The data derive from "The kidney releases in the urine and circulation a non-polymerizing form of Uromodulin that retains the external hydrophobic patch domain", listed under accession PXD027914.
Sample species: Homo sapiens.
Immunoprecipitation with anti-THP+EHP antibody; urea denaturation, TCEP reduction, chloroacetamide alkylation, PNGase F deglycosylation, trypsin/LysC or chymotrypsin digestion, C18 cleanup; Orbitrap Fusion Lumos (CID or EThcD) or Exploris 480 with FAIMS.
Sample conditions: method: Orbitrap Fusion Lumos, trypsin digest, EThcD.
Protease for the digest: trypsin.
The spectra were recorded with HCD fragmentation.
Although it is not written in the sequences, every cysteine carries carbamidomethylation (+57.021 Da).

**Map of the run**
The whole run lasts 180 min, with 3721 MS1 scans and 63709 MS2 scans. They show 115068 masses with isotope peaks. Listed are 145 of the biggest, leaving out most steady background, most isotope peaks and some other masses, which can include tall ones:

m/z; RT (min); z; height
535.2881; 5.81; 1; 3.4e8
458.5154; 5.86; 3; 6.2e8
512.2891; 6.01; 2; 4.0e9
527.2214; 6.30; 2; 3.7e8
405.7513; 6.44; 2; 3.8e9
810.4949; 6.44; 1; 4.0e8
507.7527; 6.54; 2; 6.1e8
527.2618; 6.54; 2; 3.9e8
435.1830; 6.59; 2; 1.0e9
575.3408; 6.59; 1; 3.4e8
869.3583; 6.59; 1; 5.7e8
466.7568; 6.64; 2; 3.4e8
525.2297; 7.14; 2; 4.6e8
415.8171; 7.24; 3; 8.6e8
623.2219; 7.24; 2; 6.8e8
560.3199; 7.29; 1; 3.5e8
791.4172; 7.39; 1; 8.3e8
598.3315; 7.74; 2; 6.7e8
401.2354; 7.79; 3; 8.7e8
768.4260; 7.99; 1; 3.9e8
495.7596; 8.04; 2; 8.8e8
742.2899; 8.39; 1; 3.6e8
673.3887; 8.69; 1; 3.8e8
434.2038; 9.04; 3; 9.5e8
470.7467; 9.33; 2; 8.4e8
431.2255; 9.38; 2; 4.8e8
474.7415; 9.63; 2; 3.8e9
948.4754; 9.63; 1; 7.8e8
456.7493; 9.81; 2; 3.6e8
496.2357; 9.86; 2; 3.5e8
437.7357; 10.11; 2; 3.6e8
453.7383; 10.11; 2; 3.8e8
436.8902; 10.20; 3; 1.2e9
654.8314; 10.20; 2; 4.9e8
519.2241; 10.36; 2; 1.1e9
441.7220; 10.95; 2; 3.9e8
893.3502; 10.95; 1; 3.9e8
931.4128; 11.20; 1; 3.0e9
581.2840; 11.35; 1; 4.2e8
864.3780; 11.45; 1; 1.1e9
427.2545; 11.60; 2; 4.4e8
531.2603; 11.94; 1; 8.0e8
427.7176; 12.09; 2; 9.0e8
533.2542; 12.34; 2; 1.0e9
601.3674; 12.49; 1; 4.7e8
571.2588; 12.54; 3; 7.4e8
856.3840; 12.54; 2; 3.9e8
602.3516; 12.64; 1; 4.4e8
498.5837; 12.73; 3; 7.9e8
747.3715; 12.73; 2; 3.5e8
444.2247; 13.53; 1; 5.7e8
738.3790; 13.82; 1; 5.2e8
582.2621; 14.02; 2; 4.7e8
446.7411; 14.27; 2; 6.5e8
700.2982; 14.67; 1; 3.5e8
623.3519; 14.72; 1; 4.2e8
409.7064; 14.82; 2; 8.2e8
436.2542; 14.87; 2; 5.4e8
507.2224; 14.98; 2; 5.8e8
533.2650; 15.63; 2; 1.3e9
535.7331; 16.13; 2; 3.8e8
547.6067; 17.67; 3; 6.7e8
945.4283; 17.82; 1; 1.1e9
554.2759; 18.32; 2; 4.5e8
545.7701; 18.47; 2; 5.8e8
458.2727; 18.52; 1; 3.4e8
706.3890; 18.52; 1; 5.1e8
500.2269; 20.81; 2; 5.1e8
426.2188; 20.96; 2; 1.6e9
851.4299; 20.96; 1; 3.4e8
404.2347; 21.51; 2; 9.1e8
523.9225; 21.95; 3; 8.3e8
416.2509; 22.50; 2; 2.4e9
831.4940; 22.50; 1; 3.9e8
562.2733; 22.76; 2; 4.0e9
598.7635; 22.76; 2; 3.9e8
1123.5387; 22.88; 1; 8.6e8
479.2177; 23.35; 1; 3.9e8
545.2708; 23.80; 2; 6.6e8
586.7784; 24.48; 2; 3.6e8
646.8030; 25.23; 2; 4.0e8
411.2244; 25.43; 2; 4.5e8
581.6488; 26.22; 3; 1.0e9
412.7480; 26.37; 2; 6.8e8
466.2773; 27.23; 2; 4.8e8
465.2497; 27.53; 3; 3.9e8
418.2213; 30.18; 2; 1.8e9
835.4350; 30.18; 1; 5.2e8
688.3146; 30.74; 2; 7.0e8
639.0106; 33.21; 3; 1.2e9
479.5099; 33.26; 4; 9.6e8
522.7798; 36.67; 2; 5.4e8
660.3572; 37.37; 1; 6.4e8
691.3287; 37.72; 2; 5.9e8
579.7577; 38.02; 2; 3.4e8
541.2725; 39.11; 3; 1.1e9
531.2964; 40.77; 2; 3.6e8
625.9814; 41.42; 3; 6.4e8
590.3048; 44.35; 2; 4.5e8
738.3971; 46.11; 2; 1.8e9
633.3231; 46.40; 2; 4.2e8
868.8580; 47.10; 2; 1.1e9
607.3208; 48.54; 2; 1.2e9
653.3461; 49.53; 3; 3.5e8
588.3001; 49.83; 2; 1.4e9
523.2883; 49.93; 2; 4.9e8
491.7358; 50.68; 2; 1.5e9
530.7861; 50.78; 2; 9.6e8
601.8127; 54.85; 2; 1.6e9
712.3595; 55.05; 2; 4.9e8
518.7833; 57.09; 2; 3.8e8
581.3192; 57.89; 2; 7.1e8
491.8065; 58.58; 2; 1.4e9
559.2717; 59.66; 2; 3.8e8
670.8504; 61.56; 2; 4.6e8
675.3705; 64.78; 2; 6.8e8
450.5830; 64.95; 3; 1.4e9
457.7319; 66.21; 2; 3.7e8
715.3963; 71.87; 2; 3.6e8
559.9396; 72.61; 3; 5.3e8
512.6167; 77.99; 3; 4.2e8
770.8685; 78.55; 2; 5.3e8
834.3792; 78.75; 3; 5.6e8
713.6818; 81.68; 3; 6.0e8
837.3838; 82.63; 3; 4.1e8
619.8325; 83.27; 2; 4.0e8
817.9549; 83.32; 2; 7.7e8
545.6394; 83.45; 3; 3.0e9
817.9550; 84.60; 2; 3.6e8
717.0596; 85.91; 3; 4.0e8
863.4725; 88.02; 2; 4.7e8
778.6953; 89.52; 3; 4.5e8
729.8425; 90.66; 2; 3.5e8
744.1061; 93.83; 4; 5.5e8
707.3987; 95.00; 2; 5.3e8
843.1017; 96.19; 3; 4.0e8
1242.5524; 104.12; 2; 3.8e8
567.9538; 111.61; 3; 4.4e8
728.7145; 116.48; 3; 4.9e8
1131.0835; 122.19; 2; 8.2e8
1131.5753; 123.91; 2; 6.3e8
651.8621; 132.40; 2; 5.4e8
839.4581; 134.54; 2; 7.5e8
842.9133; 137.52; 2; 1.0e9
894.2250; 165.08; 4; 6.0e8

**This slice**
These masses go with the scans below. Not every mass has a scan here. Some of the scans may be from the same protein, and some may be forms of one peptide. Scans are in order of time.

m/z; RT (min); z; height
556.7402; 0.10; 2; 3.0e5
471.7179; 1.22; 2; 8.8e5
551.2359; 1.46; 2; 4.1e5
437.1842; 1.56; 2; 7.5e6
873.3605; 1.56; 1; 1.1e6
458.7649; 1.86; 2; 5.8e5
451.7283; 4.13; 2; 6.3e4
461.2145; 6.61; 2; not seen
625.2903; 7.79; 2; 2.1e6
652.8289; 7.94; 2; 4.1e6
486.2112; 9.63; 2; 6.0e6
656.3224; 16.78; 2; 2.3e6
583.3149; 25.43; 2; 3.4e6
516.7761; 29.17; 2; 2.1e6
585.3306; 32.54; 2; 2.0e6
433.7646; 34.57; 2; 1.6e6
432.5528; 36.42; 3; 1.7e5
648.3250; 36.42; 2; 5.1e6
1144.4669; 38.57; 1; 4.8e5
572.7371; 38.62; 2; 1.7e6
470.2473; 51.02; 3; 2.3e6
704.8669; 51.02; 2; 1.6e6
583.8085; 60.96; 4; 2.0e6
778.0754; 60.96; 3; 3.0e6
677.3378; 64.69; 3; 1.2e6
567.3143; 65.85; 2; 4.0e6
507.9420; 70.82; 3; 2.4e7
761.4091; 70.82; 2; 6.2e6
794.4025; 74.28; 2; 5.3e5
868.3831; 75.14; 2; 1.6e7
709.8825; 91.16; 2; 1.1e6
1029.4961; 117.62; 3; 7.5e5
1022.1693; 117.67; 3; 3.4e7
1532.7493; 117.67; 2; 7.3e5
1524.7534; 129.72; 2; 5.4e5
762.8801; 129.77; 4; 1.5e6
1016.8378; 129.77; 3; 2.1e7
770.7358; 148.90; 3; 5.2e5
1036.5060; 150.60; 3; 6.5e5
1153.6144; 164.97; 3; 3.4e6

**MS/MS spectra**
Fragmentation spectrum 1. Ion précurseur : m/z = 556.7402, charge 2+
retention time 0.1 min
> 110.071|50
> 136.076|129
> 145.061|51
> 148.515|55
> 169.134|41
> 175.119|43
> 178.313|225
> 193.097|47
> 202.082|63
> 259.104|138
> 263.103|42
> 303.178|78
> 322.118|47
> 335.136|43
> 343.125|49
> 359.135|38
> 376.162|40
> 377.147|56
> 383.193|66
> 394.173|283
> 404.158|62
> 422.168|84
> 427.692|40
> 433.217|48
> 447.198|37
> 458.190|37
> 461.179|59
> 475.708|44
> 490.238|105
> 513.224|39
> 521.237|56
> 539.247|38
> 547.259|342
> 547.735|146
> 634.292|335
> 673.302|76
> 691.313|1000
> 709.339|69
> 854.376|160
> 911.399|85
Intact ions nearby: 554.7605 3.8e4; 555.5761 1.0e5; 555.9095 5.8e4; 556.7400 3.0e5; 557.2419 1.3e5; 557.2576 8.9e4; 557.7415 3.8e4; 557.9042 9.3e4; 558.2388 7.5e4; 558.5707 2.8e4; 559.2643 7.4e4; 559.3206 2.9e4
Peaks accounted for: y1 175.119 | y5 433.217 | y6 490.238 | y7 547.259 | y8 634.292 | y9 691.313 | y10 854.376 | y10 2+ 427.692 | y11 911.399 | y13 2+ 513.224 | b2 145.061 | b3 202.082 | b4 259.104 | b5 422.168 | y9-H2O 673.302 | y11-H2O 2+ 447.198 | y12-H2O 2+ 475.708 | b5-H2O 404.158 | b6-H2O 461.179 | a5 394.173 | p-H2O 2+ 547.735 | int. GGGY 335.136 | immonium Y 136.076
Candidates, best first:
  SGGGYGSGGGSGGR, probability 0.99

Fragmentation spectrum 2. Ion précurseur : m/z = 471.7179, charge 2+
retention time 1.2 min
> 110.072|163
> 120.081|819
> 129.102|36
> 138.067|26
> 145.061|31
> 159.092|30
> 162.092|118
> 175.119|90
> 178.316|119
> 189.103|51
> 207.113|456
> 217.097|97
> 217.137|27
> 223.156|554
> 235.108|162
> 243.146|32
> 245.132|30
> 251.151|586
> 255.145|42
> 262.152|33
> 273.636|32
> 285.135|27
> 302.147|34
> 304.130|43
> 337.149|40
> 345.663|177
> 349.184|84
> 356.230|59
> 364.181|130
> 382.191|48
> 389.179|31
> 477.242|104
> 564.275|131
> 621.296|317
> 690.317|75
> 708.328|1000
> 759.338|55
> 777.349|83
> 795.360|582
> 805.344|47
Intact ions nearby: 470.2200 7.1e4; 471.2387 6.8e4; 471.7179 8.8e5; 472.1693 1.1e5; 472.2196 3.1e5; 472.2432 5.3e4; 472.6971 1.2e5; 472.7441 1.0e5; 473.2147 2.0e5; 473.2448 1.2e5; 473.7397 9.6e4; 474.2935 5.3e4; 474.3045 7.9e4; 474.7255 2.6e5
Peaks accounted for: y1 175.119 | y2 262.152 | y3 349.184 | y4 477.242 | y5 564.275 | y6 621.296 | y7 708.328 | y8 795.360 | b2 235.108 | y5-H2O 2+ 273.636 | y6-H2O 2+ 302.147 | y7-H2O 690.317 | y7-H2O 2+ 345.663 | y8-H2O 777.349 | y8-H2O 2+ 389.179 | b2-H2O 217.097 | b3-H2O 304.130 | a2 207.113 | int. SG 145.061 | immonium F 120.081
Candidates, best first:
  FSSGSQSSR, probability 0.99

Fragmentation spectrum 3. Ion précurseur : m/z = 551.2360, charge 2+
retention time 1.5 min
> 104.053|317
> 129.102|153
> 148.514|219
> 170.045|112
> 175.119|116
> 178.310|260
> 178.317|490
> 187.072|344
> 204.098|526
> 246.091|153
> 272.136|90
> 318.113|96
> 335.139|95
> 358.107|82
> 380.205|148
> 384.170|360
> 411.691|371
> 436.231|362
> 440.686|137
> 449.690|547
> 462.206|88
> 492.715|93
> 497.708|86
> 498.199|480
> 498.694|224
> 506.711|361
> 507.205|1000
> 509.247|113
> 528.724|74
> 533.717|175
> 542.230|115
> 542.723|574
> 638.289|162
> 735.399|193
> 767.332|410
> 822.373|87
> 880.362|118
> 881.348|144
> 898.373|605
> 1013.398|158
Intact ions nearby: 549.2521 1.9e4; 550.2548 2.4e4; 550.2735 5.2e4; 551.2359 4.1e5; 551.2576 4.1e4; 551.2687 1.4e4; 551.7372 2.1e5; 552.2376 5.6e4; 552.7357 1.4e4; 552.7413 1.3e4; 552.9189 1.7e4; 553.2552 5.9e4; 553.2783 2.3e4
Peaks accounted for: y2 204.098 | y3 335.139 | b3 380.205 | b4 509.247 | b5 638.289 | b6 767.332 | b6 2+ 384.170 | b7 898.373 | b7 2+ 449.690 | b8 2+ 506.711 | y2-NH3 187.072 | y3-NH3 318.113 | b7-H2O 880.362 | b7-NH3 881.348 | b7-H2O 2+ 440.686 | b8-H2O 2+ 497.708 | b8-NH3 2+ 498.199 | p-H2O 2+ 542.230 | p-NH3 2+ 542.723 | int. MN 246.091 | immonium M 104.053
Candidates, best first:
  KNHEEEMNA, probability 0.99

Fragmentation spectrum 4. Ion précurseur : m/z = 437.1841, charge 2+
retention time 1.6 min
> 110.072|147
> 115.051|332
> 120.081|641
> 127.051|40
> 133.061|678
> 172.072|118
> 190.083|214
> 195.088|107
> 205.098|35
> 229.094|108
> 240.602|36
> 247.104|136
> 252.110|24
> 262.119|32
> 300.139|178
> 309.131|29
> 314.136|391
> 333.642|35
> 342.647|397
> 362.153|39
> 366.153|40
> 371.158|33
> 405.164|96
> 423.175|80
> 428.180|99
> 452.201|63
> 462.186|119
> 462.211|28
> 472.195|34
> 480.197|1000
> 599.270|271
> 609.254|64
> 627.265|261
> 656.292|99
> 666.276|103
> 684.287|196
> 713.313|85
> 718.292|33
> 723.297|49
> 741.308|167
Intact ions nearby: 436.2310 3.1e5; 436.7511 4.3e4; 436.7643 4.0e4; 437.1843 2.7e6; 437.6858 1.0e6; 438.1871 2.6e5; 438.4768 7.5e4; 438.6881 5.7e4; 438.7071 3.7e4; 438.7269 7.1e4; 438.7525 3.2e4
Peaks accounted for: y2 133.061 | y3 190.083 | y4 247.104 | b2 195.088 | b3 252.110 | b4 309.131 | b5 366.153 | b6 423.175 | b7 480.197 | b7 2+ 240.602 | b8 627.265 | b8 2+ 314.136 | b9 684.287 | b9 2+ 342.647 | b10 741.308 | b10 2+ 371.158 | y2-H2O 115.051 | y3-H2O 172.072 | y4-H2O 229.094 | b6-H2O 405.164 | b7-H2O 462.186 | b8-H2O 609.254 | b9-H2O 666.276 | b9-H2O 2+ 333.642 | b10-H2O 723.297 | b10-H2O 2+ 362.153 | a7 452.201 | a8 599.270 | a9 656.292 | a10 713.313 | p-H2O 2+ 428.180 | int. GF 205.098 | int. GGF 262.119 | immonium H 110.072 | immonium F 120.081
Candidates, best first:
  HGGGGGGFGGGG, probability 0.99

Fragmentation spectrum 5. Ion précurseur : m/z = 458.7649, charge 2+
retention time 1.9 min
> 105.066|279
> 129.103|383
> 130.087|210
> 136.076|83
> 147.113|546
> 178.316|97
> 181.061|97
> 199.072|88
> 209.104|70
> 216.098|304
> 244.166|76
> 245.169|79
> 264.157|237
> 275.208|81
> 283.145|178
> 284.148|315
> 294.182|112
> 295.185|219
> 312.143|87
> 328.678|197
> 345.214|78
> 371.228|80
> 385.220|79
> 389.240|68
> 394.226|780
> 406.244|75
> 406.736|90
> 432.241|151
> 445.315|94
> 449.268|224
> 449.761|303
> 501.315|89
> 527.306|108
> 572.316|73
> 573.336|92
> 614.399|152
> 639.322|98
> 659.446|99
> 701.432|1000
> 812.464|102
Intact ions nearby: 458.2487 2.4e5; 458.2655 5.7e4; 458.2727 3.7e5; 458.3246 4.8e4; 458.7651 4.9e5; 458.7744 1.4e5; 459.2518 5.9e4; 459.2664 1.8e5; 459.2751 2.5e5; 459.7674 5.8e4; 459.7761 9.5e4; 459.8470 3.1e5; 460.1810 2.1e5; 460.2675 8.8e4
Peaks accounted for: y1 147.113 | y3 345.214 | y4 501.315 | y5 614.399 | y6 701.432 | b2 216.098 | b5 572.316 | y1-H2O 129.103 | y1-NH3 130.087 | y7-NH3 812.464 | y7-H2O 2+ 406.244 | y7-NH3 2+ 406.736 | b2-NH3 199.072 | p-H2O 2+ 449.761
Candidates, best first:
  SQSLRPTK, probability 0.99

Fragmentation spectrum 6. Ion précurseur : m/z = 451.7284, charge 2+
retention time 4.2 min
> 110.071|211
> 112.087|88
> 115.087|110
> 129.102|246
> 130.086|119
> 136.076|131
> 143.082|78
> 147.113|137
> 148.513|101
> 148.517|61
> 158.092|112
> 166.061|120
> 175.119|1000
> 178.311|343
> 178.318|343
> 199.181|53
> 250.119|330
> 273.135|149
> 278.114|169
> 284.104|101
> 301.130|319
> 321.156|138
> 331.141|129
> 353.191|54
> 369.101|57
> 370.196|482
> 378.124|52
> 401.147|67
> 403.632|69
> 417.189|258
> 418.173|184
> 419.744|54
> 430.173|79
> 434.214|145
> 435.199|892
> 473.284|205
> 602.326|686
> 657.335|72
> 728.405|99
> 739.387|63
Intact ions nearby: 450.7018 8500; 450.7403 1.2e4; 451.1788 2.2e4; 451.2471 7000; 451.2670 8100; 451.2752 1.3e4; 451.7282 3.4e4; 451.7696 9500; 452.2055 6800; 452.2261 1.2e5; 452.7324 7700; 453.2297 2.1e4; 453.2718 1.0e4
Peaks accounted for: y1 175.119 | y4 473.284 | y5 602.326 | y6 739.387 | y6 2+ 370.196 | b2 301.130 | b3 430.173 | y1-NH3 158.092 | a2 273.135 | immonium H 110.071 | immonium R-NH3 112.087 | immonium Y 136.076
Candidates, best first:
  YHEAVQR, probability 0.90

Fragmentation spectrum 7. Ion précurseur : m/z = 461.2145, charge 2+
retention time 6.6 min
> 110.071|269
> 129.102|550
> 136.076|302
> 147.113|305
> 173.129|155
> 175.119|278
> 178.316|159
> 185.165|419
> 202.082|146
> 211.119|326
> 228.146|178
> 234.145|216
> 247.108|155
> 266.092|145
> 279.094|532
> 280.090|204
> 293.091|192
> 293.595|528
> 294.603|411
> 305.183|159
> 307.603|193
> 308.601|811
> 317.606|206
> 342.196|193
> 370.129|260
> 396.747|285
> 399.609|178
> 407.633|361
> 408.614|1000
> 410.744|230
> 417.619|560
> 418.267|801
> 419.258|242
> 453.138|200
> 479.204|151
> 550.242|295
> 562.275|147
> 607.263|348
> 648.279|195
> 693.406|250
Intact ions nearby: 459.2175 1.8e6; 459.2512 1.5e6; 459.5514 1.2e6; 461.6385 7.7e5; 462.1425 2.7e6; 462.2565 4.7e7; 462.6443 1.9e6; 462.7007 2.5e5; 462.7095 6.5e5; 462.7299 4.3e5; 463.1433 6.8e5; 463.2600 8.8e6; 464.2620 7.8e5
Peaks accounted for: y1 175.119 | y4 479.204 | y5 550.242 | y6 607.263 | b3 202.082
Candidates, best first:
  SGGLGAGSCR, probability 0.90

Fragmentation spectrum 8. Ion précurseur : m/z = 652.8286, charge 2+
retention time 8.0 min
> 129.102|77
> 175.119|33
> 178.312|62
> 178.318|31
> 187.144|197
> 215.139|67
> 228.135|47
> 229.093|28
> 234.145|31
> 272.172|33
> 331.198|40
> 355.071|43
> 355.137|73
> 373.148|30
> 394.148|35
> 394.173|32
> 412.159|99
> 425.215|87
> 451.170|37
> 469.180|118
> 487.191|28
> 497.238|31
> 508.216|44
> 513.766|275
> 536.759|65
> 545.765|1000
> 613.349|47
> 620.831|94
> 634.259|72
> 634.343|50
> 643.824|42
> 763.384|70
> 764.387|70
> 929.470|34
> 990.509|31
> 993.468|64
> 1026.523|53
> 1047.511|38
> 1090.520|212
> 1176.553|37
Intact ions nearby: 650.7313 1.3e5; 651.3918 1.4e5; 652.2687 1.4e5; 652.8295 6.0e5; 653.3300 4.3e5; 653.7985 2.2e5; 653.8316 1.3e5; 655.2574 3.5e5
Peaks accounted for: y2 234.145 | y9 1047.511 | y10 1176.553 | y1-H2O 129.102 | p-H2O 2+ 643.824
Candidates, best first:
  KEEAEALYHSK, probability 0.75

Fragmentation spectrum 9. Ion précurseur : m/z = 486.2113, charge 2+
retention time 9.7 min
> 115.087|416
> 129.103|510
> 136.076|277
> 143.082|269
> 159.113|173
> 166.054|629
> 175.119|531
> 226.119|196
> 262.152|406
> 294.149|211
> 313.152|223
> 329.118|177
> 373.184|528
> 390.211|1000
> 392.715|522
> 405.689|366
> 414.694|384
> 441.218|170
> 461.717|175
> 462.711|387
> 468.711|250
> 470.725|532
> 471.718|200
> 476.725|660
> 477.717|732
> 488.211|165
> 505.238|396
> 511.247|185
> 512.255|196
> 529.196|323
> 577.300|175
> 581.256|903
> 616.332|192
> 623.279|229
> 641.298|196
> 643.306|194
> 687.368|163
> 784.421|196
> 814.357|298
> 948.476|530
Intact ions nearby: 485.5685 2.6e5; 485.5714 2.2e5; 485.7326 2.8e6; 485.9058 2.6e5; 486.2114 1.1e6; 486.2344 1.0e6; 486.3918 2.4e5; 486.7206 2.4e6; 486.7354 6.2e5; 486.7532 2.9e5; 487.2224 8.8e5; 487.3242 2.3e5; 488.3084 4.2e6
Peaks accounted for: y1 166.054 | y2 329.118 | b6 643.306 | b2-H2O 226.119 | b6-H2O 2+ 313.152 | immonium Y 136.076
Candidates, best first:
  KDVDNAYM(ox), probability 0.50

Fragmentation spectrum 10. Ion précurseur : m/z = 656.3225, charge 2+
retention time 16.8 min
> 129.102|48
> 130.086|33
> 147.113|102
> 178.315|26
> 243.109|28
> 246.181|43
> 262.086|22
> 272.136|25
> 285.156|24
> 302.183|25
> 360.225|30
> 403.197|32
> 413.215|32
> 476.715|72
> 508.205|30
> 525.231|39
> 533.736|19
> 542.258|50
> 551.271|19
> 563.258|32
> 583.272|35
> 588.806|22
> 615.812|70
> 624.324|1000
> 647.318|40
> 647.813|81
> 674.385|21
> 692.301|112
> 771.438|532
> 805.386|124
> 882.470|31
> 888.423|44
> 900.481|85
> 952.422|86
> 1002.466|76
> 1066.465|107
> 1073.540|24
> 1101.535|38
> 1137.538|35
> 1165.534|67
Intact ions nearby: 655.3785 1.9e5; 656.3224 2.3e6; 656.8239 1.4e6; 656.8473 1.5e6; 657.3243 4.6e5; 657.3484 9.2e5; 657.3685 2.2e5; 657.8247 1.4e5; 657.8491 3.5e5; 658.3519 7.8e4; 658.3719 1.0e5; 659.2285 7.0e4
Peaks accounted for: y1 147.113 | y2 246.181 | y3 360.225 | b2 272.136 | b4 563.258 | b5 692.301 | b6 805.386 | b6 2+ 403.197 | b7 952.422 | b7 2+ 476.715 | b8 1066.465 | b8 2+ 533.736 | b9 1165.534 | b9 2+ 583.272 | y1-H2O 129.102 | y1-NH3 130.086 | y9-H2O 1137.538 | b7-CH4SO 888.423 | b8-CH4SO 1002.466 | b9-CH4SO 1101.535 | p-CH4SO 2+ 624.324 | p-H2O 2+ 647.318 | p-NH3 2+ 647.813
Candidates, best first:
  RDYQELM(ox)NVK, probability 0.99

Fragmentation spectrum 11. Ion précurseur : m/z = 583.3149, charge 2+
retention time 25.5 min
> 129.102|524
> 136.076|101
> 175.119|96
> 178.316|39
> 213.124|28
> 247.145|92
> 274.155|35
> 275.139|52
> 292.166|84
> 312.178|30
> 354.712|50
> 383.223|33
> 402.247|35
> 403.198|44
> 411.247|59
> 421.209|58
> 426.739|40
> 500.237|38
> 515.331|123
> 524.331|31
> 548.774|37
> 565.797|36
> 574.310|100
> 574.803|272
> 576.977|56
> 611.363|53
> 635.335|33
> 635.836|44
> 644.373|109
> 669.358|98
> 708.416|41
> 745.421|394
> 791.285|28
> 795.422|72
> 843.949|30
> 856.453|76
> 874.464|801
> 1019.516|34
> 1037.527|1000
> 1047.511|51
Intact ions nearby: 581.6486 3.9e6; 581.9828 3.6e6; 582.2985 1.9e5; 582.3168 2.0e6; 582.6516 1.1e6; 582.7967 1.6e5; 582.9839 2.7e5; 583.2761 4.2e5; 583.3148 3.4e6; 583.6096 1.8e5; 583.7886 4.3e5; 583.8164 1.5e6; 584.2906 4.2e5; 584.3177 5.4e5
Peaks accounted for: y1 175.119 | y3 402.247 | y4 515.331 | y5 644.373 | y6 745.421 | y7 874.464 | y8 1037.527 | b2 292.166 | b3 421.209 | y7-H2O 856.453 | y8-H2O 1019.516 | b2-H2O 274.155 | b2-NH3 275.139 | b3-H2O 403.198 | p-H2O 2+ 574.310 | p-NH3 2+ 574.803 | immonium Y 136.076
Candidates, best first:
  KYETELNLR, probability 0.99

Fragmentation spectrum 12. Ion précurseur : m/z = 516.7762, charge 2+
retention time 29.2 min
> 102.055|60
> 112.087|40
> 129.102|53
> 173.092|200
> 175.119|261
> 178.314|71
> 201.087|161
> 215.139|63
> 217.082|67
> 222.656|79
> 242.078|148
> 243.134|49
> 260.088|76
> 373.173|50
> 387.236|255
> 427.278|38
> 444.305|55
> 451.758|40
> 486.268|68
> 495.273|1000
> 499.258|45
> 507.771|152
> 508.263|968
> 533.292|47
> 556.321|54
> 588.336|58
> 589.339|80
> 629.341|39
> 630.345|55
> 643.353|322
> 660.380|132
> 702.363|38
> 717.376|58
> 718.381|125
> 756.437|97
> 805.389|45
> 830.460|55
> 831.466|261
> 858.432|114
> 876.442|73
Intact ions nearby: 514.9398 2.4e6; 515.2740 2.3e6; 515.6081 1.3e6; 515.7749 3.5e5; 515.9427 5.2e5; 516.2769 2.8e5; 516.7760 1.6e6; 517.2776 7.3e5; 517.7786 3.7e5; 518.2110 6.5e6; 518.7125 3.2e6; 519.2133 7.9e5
Peaks accounted for: y1 175.119 | y3 444.305 | y5 660.380 | y6 2+ 387.236 | y7 2+ 451.758 | b2 260.088 | b3 373.173 | b7 858.432 | y3-NH3 427.278 | y4-NH3 556.321 | y5-NH3 643.353 | y6-NH3 756.437 | b2-H2O 242.078 | p-H2O 2+ 507.771 | p-NH3 2+ 508.263 | int. EI-CO 215.139 | int. SE 217.082 | int. EI 243.134 | int. SELR 486.268 | immonium E 102.055 | immonium R-NH3 112.087
Candidates, best first:
  (carb)-SEISELRR, probability 0.90

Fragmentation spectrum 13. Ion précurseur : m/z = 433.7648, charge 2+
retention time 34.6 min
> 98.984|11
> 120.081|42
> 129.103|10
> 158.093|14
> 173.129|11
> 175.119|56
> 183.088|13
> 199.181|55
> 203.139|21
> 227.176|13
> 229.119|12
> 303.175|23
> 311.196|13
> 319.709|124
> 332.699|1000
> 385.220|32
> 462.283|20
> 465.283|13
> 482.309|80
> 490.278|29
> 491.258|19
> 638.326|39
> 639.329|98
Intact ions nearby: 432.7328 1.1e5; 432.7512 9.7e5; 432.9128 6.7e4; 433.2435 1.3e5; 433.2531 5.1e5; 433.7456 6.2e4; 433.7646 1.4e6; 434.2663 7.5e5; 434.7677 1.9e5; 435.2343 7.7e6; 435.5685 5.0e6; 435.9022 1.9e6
Peaks accounted for: y1 175.119 | y4 482.309 | b3 385.220 | y1-NH3 158.093 | y4-NH3 465.283
Candidates, best first:
  RVEPPLR, probability 0.30

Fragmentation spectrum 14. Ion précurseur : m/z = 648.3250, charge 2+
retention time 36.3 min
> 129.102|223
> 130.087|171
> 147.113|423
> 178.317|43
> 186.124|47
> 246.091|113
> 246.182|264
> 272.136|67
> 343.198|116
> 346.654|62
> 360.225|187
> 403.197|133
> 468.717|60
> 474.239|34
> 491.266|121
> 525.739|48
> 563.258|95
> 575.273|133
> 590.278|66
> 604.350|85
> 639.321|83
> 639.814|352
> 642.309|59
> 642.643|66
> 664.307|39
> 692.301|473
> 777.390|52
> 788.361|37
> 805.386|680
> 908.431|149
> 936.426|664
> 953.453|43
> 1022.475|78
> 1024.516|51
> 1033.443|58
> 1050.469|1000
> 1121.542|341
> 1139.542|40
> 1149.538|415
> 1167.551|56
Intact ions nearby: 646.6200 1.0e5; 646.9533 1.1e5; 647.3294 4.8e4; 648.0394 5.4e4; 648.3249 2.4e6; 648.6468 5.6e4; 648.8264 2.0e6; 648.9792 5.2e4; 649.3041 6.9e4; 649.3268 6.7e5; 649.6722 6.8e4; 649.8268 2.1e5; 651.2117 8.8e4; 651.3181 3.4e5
Against scan 10, the neutral mass is about 15.99 Da lighter. The peaks in common include scan 10's b2, b4, b5, b6, b6 2+, y1, y2 and y3. Moved by the same mass, divided by the ion's charge: scan 10's b7 to 936.426, b7 2+ to 468.717, b8 to 1050.469, b8 2+ to 525.739, b9 to 1149.538.
Peaks accounted for: y1 147.113 | y2 246.182 | y3 360.225 | y4 491.266 | y5 604.350 | y8 1024.516 | y9 1139.542 | b2 272.136 | b4 563.258 | b5 692.301 | b5 2+ 346.654 | b6 805.386 | b6 2+ 403.197 | b7 936.426 | b7 2+ 468.717 | b8 1050.469 | b8 2+ 525.739 | b9 1149.538 | b9 2+ 575.273 | y1-H2O 129.102 | y1-NH3 130.087 | y3-NH3 343.198 | y4-NH3 474.239 | y9-H2O 1121.542 | b6-NH3 788.361 | b8-NH3 1033.443 | a5 664.307 | a6 777.390 | a7 908.431 | a8 1022.475 | p-H2O 2+ 639.321 | p-NH3 2+ 639.814 | int. MN 246.091
Candidates, best first:
  RDYQELMNVK, probability 0.99

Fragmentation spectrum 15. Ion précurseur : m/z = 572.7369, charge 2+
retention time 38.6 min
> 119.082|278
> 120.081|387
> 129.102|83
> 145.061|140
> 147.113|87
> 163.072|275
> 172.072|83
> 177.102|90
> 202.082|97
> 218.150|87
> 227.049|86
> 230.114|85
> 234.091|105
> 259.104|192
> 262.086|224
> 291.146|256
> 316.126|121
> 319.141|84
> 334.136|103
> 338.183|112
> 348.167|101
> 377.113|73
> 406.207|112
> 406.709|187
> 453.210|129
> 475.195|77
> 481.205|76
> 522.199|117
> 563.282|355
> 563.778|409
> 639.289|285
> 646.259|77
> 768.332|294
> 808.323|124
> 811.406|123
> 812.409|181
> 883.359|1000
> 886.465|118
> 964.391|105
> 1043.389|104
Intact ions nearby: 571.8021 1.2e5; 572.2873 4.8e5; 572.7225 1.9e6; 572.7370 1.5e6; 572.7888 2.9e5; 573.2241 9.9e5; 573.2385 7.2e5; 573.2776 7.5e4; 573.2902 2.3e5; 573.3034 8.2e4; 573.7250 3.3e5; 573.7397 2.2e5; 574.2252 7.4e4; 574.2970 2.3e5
Peaks accounted for: y2 163.072 | y5 334.136 | y6 481.205 | b3 172.072 | b4 319.141 | y2-H2O 145.061 | y3-H2O 202.082 | y4-H2O 259.104 | y5-H2O 316.126 | y11-H2O 808.323 | b9-H2O 646.259 | b13-H2O 964.391 | a4 291.146 | immonium F 120.081
Candidates, best first:
  GGGFGGGSSFGGGSG, probability 0.90

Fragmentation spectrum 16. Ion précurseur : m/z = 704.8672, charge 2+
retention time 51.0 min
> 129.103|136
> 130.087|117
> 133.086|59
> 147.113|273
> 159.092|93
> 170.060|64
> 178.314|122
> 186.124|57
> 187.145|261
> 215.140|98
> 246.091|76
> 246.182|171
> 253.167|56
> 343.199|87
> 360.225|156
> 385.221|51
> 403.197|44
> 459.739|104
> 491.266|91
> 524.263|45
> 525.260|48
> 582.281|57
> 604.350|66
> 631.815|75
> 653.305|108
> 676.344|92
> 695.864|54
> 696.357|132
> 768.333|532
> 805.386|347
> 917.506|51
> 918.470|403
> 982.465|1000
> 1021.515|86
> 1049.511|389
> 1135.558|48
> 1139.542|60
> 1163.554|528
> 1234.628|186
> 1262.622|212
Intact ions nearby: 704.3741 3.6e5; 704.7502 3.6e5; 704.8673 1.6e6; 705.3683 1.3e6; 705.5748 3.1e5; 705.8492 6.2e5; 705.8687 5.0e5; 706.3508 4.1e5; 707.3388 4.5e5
Relative to scan 14, the neutral mass is about 113.08 Da heavier. The peaks in common include that scan's y1, y2, y3, y4, y5 and y9. Shifted by that mass, divided by the ion's charge: that scan's b2 to 385.221 (b3 here), b4 to 676.344 (b5 here), b5 to 805.386 (b6 here), b5 2+ to 403.197 (b6 2+ here), b6 to 918.470 (b7 here).
Peaks accounted for: y1 147.113 | y2 246.182 | y3 360.225 | y4 491.266 | y5 604.350 | y9 1139.542 | b3 385.221 | b5 676.344 | b6 805.386 | b6 2+ 403.197 | b7 918.470 | b7 2+ 459.739 | b8 1049.511 | b8 2+ 525.260 | b9 1163.554 | b9 2+ 582.281 | b10 1262.622 | b10 2+ 631.815 | y1-H2O 129.103 | y1-NH3 130.087 | y3-NH3 343.199 | b2-NH3 253.167 | a8 1021.515 | a9 1135.558 | a10 1234.628 | p-H2O 2+ 695.864 | p-NH3 2+ 696.357 | int. MN 246.091
Candidates, best first:
  LRDYQELMNVK, probability 0.99

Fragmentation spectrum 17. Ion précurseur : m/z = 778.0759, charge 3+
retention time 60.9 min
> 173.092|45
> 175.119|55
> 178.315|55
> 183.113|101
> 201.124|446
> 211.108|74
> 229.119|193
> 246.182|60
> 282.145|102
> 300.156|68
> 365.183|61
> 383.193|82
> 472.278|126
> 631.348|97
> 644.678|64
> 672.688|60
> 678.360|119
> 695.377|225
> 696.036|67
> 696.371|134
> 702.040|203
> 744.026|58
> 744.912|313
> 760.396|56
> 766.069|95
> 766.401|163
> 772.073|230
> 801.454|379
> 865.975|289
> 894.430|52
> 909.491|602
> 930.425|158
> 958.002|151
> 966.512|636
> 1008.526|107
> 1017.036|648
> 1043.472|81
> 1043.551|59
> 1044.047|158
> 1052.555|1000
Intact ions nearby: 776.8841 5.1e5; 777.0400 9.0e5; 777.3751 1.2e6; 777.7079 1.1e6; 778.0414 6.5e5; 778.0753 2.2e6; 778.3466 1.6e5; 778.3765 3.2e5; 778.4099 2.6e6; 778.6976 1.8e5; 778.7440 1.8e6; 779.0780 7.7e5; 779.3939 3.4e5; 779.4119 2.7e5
Peaks accounted for: y1 175.119 | y11 2+ 631.348 | y12 2+ 695.377 | y13 2+ 744.912 | y14 2+ 801.454 | y15 2+ 865.975 | y16 2+ 909.491 | y17 2+ 966.512 | y18 2+ 1017.036 | y18 3+ 678.360 | y19 2+ 1052.555 | y19 3+ 702.040 | b2 229.119 | b3 300.156 | y17-NH3 2+ 958.002 | y18-NH3 2+ 1008.526 | y19-H2O 2+ 1043.551 | y19-NH3 2+ 1044.047 | b2-H2O 211.108 | b3-H2O 282.145 | b4-H2O 383.193 | a2 201.124 | p-H2O 3+ 772.073 | int. AT 173.092
Candidates, best first:
  EVATNSELVQSGKSEISELRR, probability 0.99

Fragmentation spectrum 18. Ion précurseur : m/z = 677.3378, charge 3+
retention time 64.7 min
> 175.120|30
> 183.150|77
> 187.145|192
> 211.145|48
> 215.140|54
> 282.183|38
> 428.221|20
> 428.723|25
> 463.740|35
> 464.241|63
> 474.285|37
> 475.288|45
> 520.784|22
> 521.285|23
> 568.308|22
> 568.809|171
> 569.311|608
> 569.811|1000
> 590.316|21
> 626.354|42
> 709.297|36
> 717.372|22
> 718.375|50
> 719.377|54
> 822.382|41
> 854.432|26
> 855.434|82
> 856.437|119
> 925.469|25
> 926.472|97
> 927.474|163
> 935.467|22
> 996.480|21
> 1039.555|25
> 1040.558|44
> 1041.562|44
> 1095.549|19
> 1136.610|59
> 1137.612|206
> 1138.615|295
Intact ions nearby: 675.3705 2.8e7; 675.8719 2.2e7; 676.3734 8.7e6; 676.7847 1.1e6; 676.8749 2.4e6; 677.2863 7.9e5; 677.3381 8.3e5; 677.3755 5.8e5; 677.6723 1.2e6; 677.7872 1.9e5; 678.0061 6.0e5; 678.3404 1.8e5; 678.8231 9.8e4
Peaks accounted for: y1 175.120 | y6 709.297 | y7 822.382 | y8 935.467 | b9 996.480 | b10 1095.549
Candidates, best first:
  IHQSVTDTNVILSMDNSR, probability 0.90

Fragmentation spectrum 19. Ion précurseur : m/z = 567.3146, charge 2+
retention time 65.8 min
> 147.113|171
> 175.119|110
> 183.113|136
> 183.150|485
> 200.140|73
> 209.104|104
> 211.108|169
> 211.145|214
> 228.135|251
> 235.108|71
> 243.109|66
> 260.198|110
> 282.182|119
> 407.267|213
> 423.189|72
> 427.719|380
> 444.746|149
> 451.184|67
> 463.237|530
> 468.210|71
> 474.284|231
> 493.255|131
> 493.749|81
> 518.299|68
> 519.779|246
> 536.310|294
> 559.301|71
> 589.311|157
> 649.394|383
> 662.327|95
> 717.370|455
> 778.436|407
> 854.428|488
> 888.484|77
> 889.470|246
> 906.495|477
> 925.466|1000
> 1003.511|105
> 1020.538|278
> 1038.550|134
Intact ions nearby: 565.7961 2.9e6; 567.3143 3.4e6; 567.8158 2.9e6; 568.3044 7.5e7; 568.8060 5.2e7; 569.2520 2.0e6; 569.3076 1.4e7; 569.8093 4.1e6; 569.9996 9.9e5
Peaks accounted for: y1 147.113 | y2 260.198 | y3 407.267 | y4 536.310 | y5 649.394 | y6 778.436 | y7 906.495 | y8 1020.538 | b2 228.135 | y4-H2O 518.299 | y7-H2O 888.484 | y7-NH3 889.470 | y7-H2O 2+ 444.746 | y8-NH3 1003.511 | b2-NH3 211.108 | b4-NH3 468.210 | a2 200.140
Candidates, best first:
  LNQEIEFLK, probability 0.99

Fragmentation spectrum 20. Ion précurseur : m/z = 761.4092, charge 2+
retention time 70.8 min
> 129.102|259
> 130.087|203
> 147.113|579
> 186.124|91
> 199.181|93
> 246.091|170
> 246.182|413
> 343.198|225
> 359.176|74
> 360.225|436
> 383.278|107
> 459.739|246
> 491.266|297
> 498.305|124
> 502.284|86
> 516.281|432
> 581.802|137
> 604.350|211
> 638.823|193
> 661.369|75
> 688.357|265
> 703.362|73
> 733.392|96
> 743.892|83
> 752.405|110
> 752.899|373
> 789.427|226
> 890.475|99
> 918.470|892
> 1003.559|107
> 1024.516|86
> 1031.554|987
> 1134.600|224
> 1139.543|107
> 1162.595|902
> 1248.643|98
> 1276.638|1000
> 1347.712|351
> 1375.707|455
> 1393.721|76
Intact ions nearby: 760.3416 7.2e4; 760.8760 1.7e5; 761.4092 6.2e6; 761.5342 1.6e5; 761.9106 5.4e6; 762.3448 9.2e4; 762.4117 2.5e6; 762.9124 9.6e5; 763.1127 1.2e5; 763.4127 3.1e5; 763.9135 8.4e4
Against scan 16, the neutral mass is about 113.08 Da heavier. Recurring here: that scan's y1, y2, y3, y4, y5 and y9. Shifted by that mass, divided by the ion's charge: scan 16's b3 to 498.305 (b4 here), b5 to 789.427 (b6 here), b6 to 918.470 (b7 here), b6 2+ to 459.739 (b7 2+ here), b7 to 1031.554 (b8 here).
Peaks accounted for: y1 147.113 | y2 246.182 | y3 360.225 | y4 491.266 | y5 604.350 | y6 733.392 | y8 1024.516 | y9 1139.543 | b3 383.278 | b4 498.305 | b5 661.369 | b6 789.427 | b7 918.470 | b7 2+ 459.739 | b8 1031.554 | b8 2+ 516.281 | b9 1162.595 | b9 2+ 581.802 | b10 1276.638 | b10 2+ 638.823 | b11 1375.707 | b11 2+ 688.357 | y1-H2O 129.102 | y1-NH3 130.087 | y3-NH3 343.198 | a2 199.181 | a7 890.475 | a8 1003.559 | a9 1134.600 | a10 1248.643 | a11 1347.712 | p-H2O 2+ 752.405 | p-NH3 2+ 752.899 | int. MN 246.091 | int. LMN 359.176
Candidates, best first:
  LLRDYQELMNVK, probability 0.99

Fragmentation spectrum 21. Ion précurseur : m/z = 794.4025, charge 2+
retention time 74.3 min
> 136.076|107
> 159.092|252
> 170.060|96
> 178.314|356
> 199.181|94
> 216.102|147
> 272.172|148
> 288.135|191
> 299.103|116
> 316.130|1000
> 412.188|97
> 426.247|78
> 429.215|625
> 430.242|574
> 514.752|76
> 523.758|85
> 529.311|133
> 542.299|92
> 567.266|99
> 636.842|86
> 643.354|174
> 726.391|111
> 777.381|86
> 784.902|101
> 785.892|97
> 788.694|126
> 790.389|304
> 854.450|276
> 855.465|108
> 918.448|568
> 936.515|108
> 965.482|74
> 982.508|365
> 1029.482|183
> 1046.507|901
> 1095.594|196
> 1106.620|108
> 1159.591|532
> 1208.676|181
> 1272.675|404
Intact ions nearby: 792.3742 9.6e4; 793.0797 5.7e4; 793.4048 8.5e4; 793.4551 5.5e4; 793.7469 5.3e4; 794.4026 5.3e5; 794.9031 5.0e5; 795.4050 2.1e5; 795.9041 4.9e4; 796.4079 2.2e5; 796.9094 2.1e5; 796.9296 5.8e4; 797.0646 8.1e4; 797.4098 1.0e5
Peaks accounted for: y2 272.172 | y4 430.242 | y5 529.311 | y6 643.354 | y7 790.389 | y8 918.448 | y9 1046.507 | y9 2+ 523.758 | y10 1159.591 | y11 1272.675 | y11 2+ 636.842 | b2 316.130 | b3 429.215 | b4 542.299 | y7-CH4SO 726.391 | y8-CH4SO 854.450 | y9-CH4SO 982.508 | y9-NH3 1029.482 | y9-H2O 2+ 514.752 | y10-CH4SO 1095.594 | y11-CH4SO 1208.676 | a2 288.135 | p-NH3 2+ 785.892 | immonium W 159.092
Candidates, best first:
  WELLQQM(ox)NVGTRP, probability 0.99

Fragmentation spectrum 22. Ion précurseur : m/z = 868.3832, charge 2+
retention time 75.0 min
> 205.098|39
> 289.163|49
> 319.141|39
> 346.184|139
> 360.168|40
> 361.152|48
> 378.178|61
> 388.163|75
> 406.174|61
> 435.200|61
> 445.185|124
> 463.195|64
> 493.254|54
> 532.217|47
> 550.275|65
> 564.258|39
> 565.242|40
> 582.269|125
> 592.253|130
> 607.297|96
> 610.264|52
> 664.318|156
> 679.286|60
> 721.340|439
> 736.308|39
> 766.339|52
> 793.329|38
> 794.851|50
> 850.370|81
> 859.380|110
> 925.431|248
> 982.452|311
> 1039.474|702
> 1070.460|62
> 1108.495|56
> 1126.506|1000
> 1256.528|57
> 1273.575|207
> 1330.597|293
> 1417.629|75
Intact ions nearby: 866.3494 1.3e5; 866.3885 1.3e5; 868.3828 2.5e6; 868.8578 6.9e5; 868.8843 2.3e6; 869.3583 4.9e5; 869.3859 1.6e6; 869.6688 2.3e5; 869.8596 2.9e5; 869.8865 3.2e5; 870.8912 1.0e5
Peaks accounted for: y3 289.163 | y4 346.184 | y5 493.254 | y6 550.275 | y7 607.297 | y8 664.318 | y9 721.340 | y11 925.431 | y12 982.452 | y13 1039.474 | y14 1126.506 | y15 1273.575 | y16 1330.597 | y17 1417.629 | y19 2+ 766.339 | y20 2+ 794.851 | b2 205.098 | b4 319.141 | b5 406.174 | b6 463.195 | b7 610.264 | y14-H2O 1108.495 | b5-H2O 388.163 | b6-H2O 445.185 | b7-H2O 592.253 | b8-H2O 679.286 | b9-H2O 736.308 | b10-H2O 793.329 | a5 378.178 | a6 435.200 | a7 582.269 | p-H2O 2+ 859.380
Candidates, best first:
  FGGGSGFSGGGFGGGGFGGGR, probability 0.99

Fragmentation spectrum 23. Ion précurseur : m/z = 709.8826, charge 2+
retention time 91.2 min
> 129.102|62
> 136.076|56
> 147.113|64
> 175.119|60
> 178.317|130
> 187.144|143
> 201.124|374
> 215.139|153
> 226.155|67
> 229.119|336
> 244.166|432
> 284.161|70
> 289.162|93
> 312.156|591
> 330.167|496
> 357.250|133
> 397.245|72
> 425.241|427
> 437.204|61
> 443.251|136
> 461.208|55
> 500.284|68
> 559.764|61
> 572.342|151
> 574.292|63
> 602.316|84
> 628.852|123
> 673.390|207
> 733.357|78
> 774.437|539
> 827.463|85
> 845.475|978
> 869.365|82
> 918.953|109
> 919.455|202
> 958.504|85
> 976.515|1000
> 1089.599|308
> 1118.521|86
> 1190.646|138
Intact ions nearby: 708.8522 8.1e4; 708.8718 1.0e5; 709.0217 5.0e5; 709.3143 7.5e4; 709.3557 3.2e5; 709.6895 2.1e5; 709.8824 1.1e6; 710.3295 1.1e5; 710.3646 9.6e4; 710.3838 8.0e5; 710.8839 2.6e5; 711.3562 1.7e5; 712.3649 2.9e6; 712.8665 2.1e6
Peaks accounted for: y1 147.113 | y2 244.166 | y3 357.250 | y5 572.342 | y6 673.390 | y7 774.437 | y8 845.475 | y9 976.515 | y10 1089.599 | y11 1190.646 | b2 229.119 | b3 330.167 | b4 443.251 | b5 574.292 | y1-H2O 129.102 | y2-H2O 226.155 | y8-H2O 827.463 | y9-H2O 958.504 | b3-H2O 312.156 | b4-H2O 425.241 | a2 201.124 | int. LT-CO 187.144 | int. LT 215.139
Candidates, best first:
  N(deam)LTLMATTSQLPK, probability 0.99

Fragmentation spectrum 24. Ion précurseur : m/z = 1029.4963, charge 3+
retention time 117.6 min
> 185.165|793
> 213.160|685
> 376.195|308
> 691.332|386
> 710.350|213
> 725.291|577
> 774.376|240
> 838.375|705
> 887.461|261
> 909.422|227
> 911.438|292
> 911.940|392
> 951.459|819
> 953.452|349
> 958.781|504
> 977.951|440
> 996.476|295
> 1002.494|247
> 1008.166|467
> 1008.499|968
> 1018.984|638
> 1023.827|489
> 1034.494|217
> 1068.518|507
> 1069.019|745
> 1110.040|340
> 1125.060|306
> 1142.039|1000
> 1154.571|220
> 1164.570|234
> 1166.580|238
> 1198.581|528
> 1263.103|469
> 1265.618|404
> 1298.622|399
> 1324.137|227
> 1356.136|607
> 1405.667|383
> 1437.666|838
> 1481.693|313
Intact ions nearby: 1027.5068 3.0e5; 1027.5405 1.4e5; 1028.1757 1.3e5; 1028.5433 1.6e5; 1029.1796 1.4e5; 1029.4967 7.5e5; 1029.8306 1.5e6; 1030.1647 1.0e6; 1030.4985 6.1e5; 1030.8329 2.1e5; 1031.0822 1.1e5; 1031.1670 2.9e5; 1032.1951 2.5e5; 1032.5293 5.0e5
Peaks accounted for: no ion series assigned
Candidates, best first: unidentified

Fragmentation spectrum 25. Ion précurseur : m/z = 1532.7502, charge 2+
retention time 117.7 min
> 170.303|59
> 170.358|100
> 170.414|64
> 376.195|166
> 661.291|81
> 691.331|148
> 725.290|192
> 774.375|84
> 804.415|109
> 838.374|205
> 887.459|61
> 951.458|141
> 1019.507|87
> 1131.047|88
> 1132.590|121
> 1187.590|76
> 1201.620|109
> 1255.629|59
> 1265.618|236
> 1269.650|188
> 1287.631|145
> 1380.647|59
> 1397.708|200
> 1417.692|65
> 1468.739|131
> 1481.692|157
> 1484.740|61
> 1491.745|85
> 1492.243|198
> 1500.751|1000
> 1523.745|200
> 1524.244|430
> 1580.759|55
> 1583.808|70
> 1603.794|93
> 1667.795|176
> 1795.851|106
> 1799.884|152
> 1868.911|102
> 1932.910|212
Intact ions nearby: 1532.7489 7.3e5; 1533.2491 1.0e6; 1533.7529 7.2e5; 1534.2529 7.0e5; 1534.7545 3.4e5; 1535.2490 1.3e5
Peaks accounted for: y3 376.195 | y6 725.290 | y7 838.374 | y8 951.458 | y11 1265.618 | y12 1380.647 | y13 1481.692 | y14 1580.759 | y15 1667.795 | y16 1795.851 | y17 1932.910 | y20 2+ 1131.047 | y21 2+ 1187.590 | b6 691.331 | b7 804.415 | b9 1019.507 | b10 1132.590 | b11 1269.650 | b12 1397.708 | b13 1484.740 | b14 1583.808 | b16 1799.884 | y6-CH4SO 661.291 | y7-CH4SO 774.375 | y8-CH4SO 887.459 | y11-CH4SO 1201.620 | y13-CH4SO 1417.692 | y15-CH4SO 1603.794 | y17-CH4SO 1868.911 | p-CH4SO 2+ 1500.751 | p-H2O 2+ 1523.745 | p-NH3 2+ 1524.244
Candidates, best first:
  VLYDAEISQIHQSVTDTNVILSM(ox)DNSR, probability 0.99

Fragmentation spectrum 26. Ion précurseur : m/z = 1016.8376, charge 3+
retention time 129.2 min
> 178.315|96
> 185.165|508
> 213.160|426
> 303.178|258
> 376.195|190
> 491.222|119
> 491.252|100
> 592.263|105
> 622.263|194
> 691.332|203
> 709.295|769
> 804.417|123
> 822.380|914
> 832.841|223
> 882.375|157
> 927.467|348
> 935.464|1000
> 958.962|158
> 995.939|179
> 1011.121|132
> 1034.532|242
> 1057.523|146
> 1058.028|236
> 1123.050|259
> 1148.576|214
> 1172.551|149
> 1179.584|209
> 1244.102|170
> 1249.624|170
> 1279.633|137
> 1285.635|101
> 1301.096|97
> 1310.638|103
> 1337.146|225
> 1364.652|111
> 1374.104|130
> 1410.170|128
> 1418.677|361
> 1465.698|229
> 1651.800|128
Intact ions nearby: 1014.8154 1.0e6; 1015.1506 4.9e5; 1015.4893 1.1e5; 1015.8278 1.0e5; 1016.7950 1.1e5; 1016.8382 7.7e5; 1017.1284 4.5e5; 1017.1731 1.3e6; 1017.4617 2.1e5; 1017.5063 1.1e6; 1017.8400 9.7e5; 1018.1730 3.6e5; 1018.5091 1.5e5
Against scan 25, this peptide measures about 15.99 Da lighter. Recurring here: that scan's b6, b7 and y3. Moved by the same mass: that scan's y6 to 709.295, y7 to 822.380, y8 to 935.464, y11 to 1249.624, y12 to 1364.652.
Peaks accounted for: y3 376.195 | y4 491.222 | y5 622.263 | y6 709.295 | y7 822.380 | y8 935.464 | y9 1034.532 | y10 1148.576 | y11 1249.624 | y12 1364.652 | y13 1465.698 | y15 1651.800 | y17 2+ 958.962 | y20 2+ 1123.050 | y21 2+ 1179.584 | y25 2+ 1418.677 | b2 213.160 | b4 491.252 | b6 691.332 | b7 804.417 | b19 2+ 1057.523 | y25-NH3 2+ 1410.170 | a2 185.165 | b19 2+ M+1 1058.028
Candidates, best first:
  VLYDAEISQIHQSVTDTNVILSMDNSR, probability 0.99

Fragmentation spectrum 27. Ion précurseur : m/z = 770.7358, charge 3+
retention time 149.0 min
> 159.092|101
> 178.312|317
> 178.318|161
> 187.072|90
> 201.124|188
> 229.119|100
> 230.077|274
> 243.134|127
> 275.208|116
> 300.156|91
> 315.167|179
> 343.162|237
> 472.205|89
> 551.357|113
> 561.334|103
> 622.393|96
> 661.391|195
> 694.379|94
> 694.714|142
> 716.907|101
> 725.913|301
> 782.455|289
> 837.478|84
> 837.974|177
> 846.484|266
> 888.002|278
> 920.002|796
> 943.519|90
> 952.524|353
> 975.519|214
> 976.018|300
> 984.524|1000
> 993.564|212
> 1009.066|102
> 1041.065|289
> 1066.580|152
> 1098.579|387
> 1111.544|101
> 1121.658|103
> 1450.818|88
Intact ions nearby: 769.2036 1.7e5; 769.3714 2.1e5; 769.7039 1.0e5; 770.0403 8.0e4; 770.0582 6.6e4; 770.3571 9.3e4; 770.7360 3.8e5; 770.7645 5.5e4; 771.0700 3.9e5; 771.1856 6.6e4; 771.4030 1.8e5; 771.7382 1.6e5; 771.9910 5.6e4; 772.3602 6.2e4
Peaks accounted for: y2 275.208 | y4 551.357 | y5 622.393 | y8 993.564 | y9 1121.658 | y9 2+ 561.334 | y11 2+ 661.391 | y12 1450.818 | y12 2+ 725.913 | y13 2+ 782.455 | y14 2+ 846.484 | y15 2+ 920.002 | y16 2+ 984.524 | y17 2+ 1041.065 | y17 3+ 694.379 | y18 2+ 1098.579 | b2 230.077 | b3 343.162 | b4 472.205 | y12-H2O 2+ 716.907 | y14-H2O 2+ 837.478 | y14-NH3 2+ 837.974 | y15-CH4SO 2+ 888.002 | y16-CH4SO 2+ 952.524 | y16-H2O 2+ 975.519 | y16-NH3 2+ 976.018 | y17-CH4SO 2+ 1009.066 | y18-CH4SO 2+ 1066.580 | a3 315.167 | int. SL 201.124 | int. DL 229.119 | int. LE 243.134 | y17 3+ M+1 694.714
Candidates, best first:
  (carb)-ADLEM(ox)QIESLKEELAYLKK, probability 0.85

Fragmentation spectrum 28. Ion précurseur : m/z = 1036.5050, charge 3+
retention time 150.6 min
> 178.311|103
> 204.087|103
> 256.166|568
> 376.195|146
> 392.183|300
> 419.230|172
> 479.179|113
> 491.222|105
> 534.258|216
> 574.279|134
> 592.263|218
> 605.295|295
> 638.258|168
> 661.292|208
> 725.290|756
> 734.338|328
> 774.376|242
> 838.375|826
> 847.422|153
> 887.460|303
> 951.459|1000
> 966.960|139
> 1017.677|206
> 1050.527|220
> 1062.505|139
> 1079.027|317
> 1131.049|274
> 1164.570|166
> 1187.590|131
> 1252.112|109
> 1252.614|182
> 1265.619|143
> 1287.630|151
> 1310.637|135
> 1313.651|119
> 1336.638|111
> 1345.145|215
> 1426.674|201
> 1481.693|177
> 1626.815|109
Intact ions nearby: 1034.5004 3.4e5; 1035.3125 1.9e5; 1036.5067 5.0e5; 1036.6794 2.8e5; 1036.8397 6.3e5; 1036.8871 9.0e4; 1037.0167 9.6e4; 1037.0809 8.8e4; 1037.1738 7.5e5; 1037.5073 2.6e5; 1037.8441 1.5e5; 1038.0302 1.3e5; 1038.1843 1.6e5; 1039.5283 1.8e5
Compared with scan 25, the neutral mass is about 43.01 Da heavier. Recurring here: scan 25's y3, y6, y7, y8, y11, y13, y20 2+ and y21 2+. Shifted by that mass: that scan's b6 to 734.338, b7 to 847.422, b9 to 1062.505, b14 to 1626.815.
Peaks accounted for: y3 376.195 | y4 491.222 | y5 638.258 | y6 725.290 | y7 838.375 | y8 951.459 | y9 1050.527 | y10 1164.570 | y11 1265.619 | y13 1481.693 | y17 2+ 966.960 | y20 2+ 1131.049 | y21 2+ 1187.590 | y22 2+ 1252.112 | y23 2+ 1287.630 | y24 2+ 1345.145 | y25 2+ 1426.674 | b2 256.166 | b3 419.230 | b4 534.258 | b5 605.295 | b6 734.338 | b7 847.422 | b9 1062.505 | b14 1626.815 | b19 2+ 1079.027 | y6-CH4SO 661.292 | y7-CH4SO 774.376 | y8-CH4SO 887.460 | y10-NH3 2+ 574.279 | y24-NH3 2+ 1336.638 | int. LYD 392.183 | int. YDAE 479.179 | y22 2+ M+1 1252.614
Candidates, best first:
  (carb)-VLYDAEISQIHQSVTDTNVILSM(ox)DNSR, probability 0.85

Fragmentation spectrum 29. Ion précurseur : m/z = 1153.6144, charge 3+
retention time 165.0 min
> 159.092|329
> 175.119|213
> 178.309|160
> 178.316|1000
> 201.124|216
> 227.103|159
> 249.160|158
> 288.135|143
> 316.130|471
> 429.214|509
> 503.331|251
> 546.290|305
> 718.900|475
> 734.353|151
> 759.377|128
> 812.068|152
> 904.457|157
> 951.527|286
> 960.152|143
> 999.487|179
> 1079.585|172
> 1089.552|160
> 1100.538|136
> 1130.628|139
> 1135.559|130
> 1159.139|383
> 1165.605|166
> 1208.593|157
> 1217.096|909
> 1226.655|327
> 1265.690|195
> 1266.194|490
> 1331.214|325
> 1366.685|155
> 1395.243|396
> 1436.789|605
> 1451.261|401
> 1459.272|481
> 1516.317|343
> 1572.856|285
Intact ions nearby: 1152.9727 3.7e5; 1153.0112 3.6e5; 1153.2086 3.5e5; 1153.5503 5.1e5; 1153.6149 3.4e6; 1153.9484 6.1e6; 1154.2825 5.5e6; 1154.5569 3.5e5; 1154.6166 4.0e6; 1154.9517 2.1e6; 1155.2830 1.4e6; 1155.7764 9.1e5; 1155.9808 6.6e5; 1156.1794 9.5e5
Relative to scan 21, the neutral mass is about 1871.03 Da heavier. Recurring here: that scan's b2 and b3. Moved by the same mass, divided by the ion's charge: scan 21's y9 2+ to 1459.272 (y25 2+ here).
Peaks accounted for: y1 175.119 | y4 503.331 | y8 951.527 | y9 1079.585 | y10 1226.655 | y12 1436.789 | y12 2+ 718.900 | y19 2+ 1130.628 | y20 2+ 1159.139 | y22 2+ 1265.690 | y23 2+ 1331.214 | y24 2+ 1395.243 | y25 2+ 1459.272 | b2 316.130 | b3 429.214 | a2 288.135 | int. SL 201.124 | int. EP 227.103 | immonium W 159.092 | y22 2+ M+1 1266.194
Candidates, best first:
  WELLQQMNVGTRPINLEPIFQGYIDSLKR, probability 0.99

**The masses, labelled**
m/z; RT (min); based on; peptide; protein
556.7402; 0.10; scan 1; SGGGYGSGGGSGGR; KRT2 (or a close relative), a contaminant
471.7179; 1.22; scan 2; FSSGSQSSR; KRT14 (or a close relative), a contaminant
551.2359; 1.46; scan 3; KNHEEEMNA; KRT14 (or a close relative), a contaminant
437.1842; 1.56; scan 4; HGGGGGGFGGGG; KRT2 (or a close relative), a contaminant
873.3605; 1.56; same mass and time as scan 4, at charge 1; HGGGGGGFGGGG; KRT2 (or a close relative), a contaminant
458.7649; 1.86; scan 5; SQSLRPTK; SEMA4B
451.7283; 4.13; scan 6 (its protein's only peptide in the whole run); YHEAVQR; KMO (rests on one peptide)
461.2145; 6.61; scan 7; SGGLGAGSCR; KRT17 (or a close relative), a contaminant
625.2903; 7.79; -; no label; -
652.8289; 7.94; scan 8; KEEAEALYHSK (uncertain); KRT2 (or a close relative), a contaminant, if the peptide is right
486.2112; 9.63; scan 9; KDVDNAYM(ox) (only a guess); KRT2 (or a close relative), a contaminant, if the peptide is right
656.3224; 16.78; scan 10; RDYQELM(ox)NVK; KRT2 (or a close relative), a contaminant
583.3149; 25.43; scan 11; KYETELNLR; KRT14 (or a close relative), a contaminant
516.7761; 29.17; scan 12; (carb)-SEISELRR; KRT14 (or a close relative), a contaminant
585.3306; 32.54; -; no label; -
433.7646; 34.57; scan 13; RVEPPLR (only a guess); HSPA4, if the peptide is right
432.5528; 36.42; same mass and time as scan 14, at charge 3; RDYQELMNVK; KRT2 (or a close relative), a contaminant
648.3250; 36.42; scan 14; RDYQELMNVK; KRT2 (or a close relative), a contaminant
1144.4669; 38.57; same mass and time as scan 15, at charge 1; GGGFGGGSSFGGGSG; KRT2 (or a close relative), a contaminant
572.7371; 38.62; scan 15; GGGFGGGSSFGGGSG; KRT2 (or a close relative), a contaminant
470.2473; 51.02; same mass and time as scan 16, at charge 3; LRDYQELMNVK; KRT2 (or a close relative), a contaminant
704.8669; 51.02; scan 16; LRDYQELMNVK; KRT2 (or a close relative), a contaminant
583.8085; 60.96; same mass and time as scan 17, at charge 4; EVATNSELVQSGKSEISELRR; KRT14 (or a close relative), a contaminant
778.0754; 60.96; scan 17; EVATNSELVQSGKSEISELRR; KRT14 (or a close relative), a contaminant
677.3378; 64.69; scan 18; IHQSVTDTNVILSMDNSR; KRT2 (or a close relative), a contaminant
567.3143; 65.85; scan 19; LNQEIEFLK; KRT2 (or a close relative), a contaminant
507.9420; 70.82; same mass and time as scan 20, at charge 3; LLRDYQELMNVK; KRT2 (or a close relative), a contaminant
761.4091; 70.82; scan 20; LLRDYQELMNVK; KRT2 (or a close relative), a contaminant
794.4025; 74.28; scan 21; WELLQQM(ox)NVGTRP; KRT2 (or a close relative), a contaminant
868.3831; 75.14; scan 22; FGGGSGFSGGGFGGGGFGGGR; KRT2 (or a close relative), a contaminant
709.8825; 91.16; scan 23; N(deam)LTLMATTSQLPK; ACP2
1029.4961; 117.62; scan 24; no label; -
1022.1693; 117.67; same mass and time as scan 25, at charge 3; VLYDAEISQIHQSVTDTNVILSM(ox)DNSR; KRT2 (or a close relative), a contaminant
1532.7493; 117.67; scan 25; VLYDAEISQIHQSVTDTNVILSM(ox)DNSR; KRT2 (or a close relative), a contaminant
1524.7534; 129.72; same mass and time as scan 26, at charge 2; VLYDAEISQIHQSVTDTNVILSMDNSR; KRT2 (or a close relative), a contaminant
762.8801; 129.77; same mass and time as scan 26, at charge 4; VLYDAEISQIHQSVTDTNVILSMDNSR; KRT2 (or a close relative), a contaminant
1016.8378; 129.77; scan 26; VLYDAEISQIHQSVTDTNVILSMDNSR; KRT2 (or a close relative), a contaminant
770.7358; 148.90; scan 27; (carb)-ADLEM(ox)QIESLKEELAYLKK; KRT14 (or a close relative), a contaminant
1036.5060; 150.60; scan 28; (carb)-VLYDAEISQIHQSVTDTNVILSM(ox)DNSR; KRT2 (or a close relative), a contaminant
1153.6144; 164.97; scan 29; WELLQQMNVGTRPINLEPIFQGYIDSLKR; KRT2 (or a close relative), a contaminant

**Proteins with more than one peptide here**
- Scans 1, 4, 10, 14, 15, 16, 18, 19, 20, 21, 22, 25, 26, 28 and 29: 12 peptides of Keratin, type II cytoskeletal 2 epidermal (KRT2, P35908), a common contaminant. These scans cover residues 46-57, 93-122, 210-238, 306-341, 459-470 and 559-572 of its 639 residues. 3 of the peptides could also come from a close relative. Scans 8 and 9 may belong here too.
- Scans 2, 3, 11, 12, 17 and 27: 6 peptides of Keratin, type I cytoskeletal 14 (KRT14, P02533), a common contaminant. These scans cover residues 203-211, 233-259, 316-336 and 431-439 of its 472 residues. 3 of the peptides could also come from a close relative.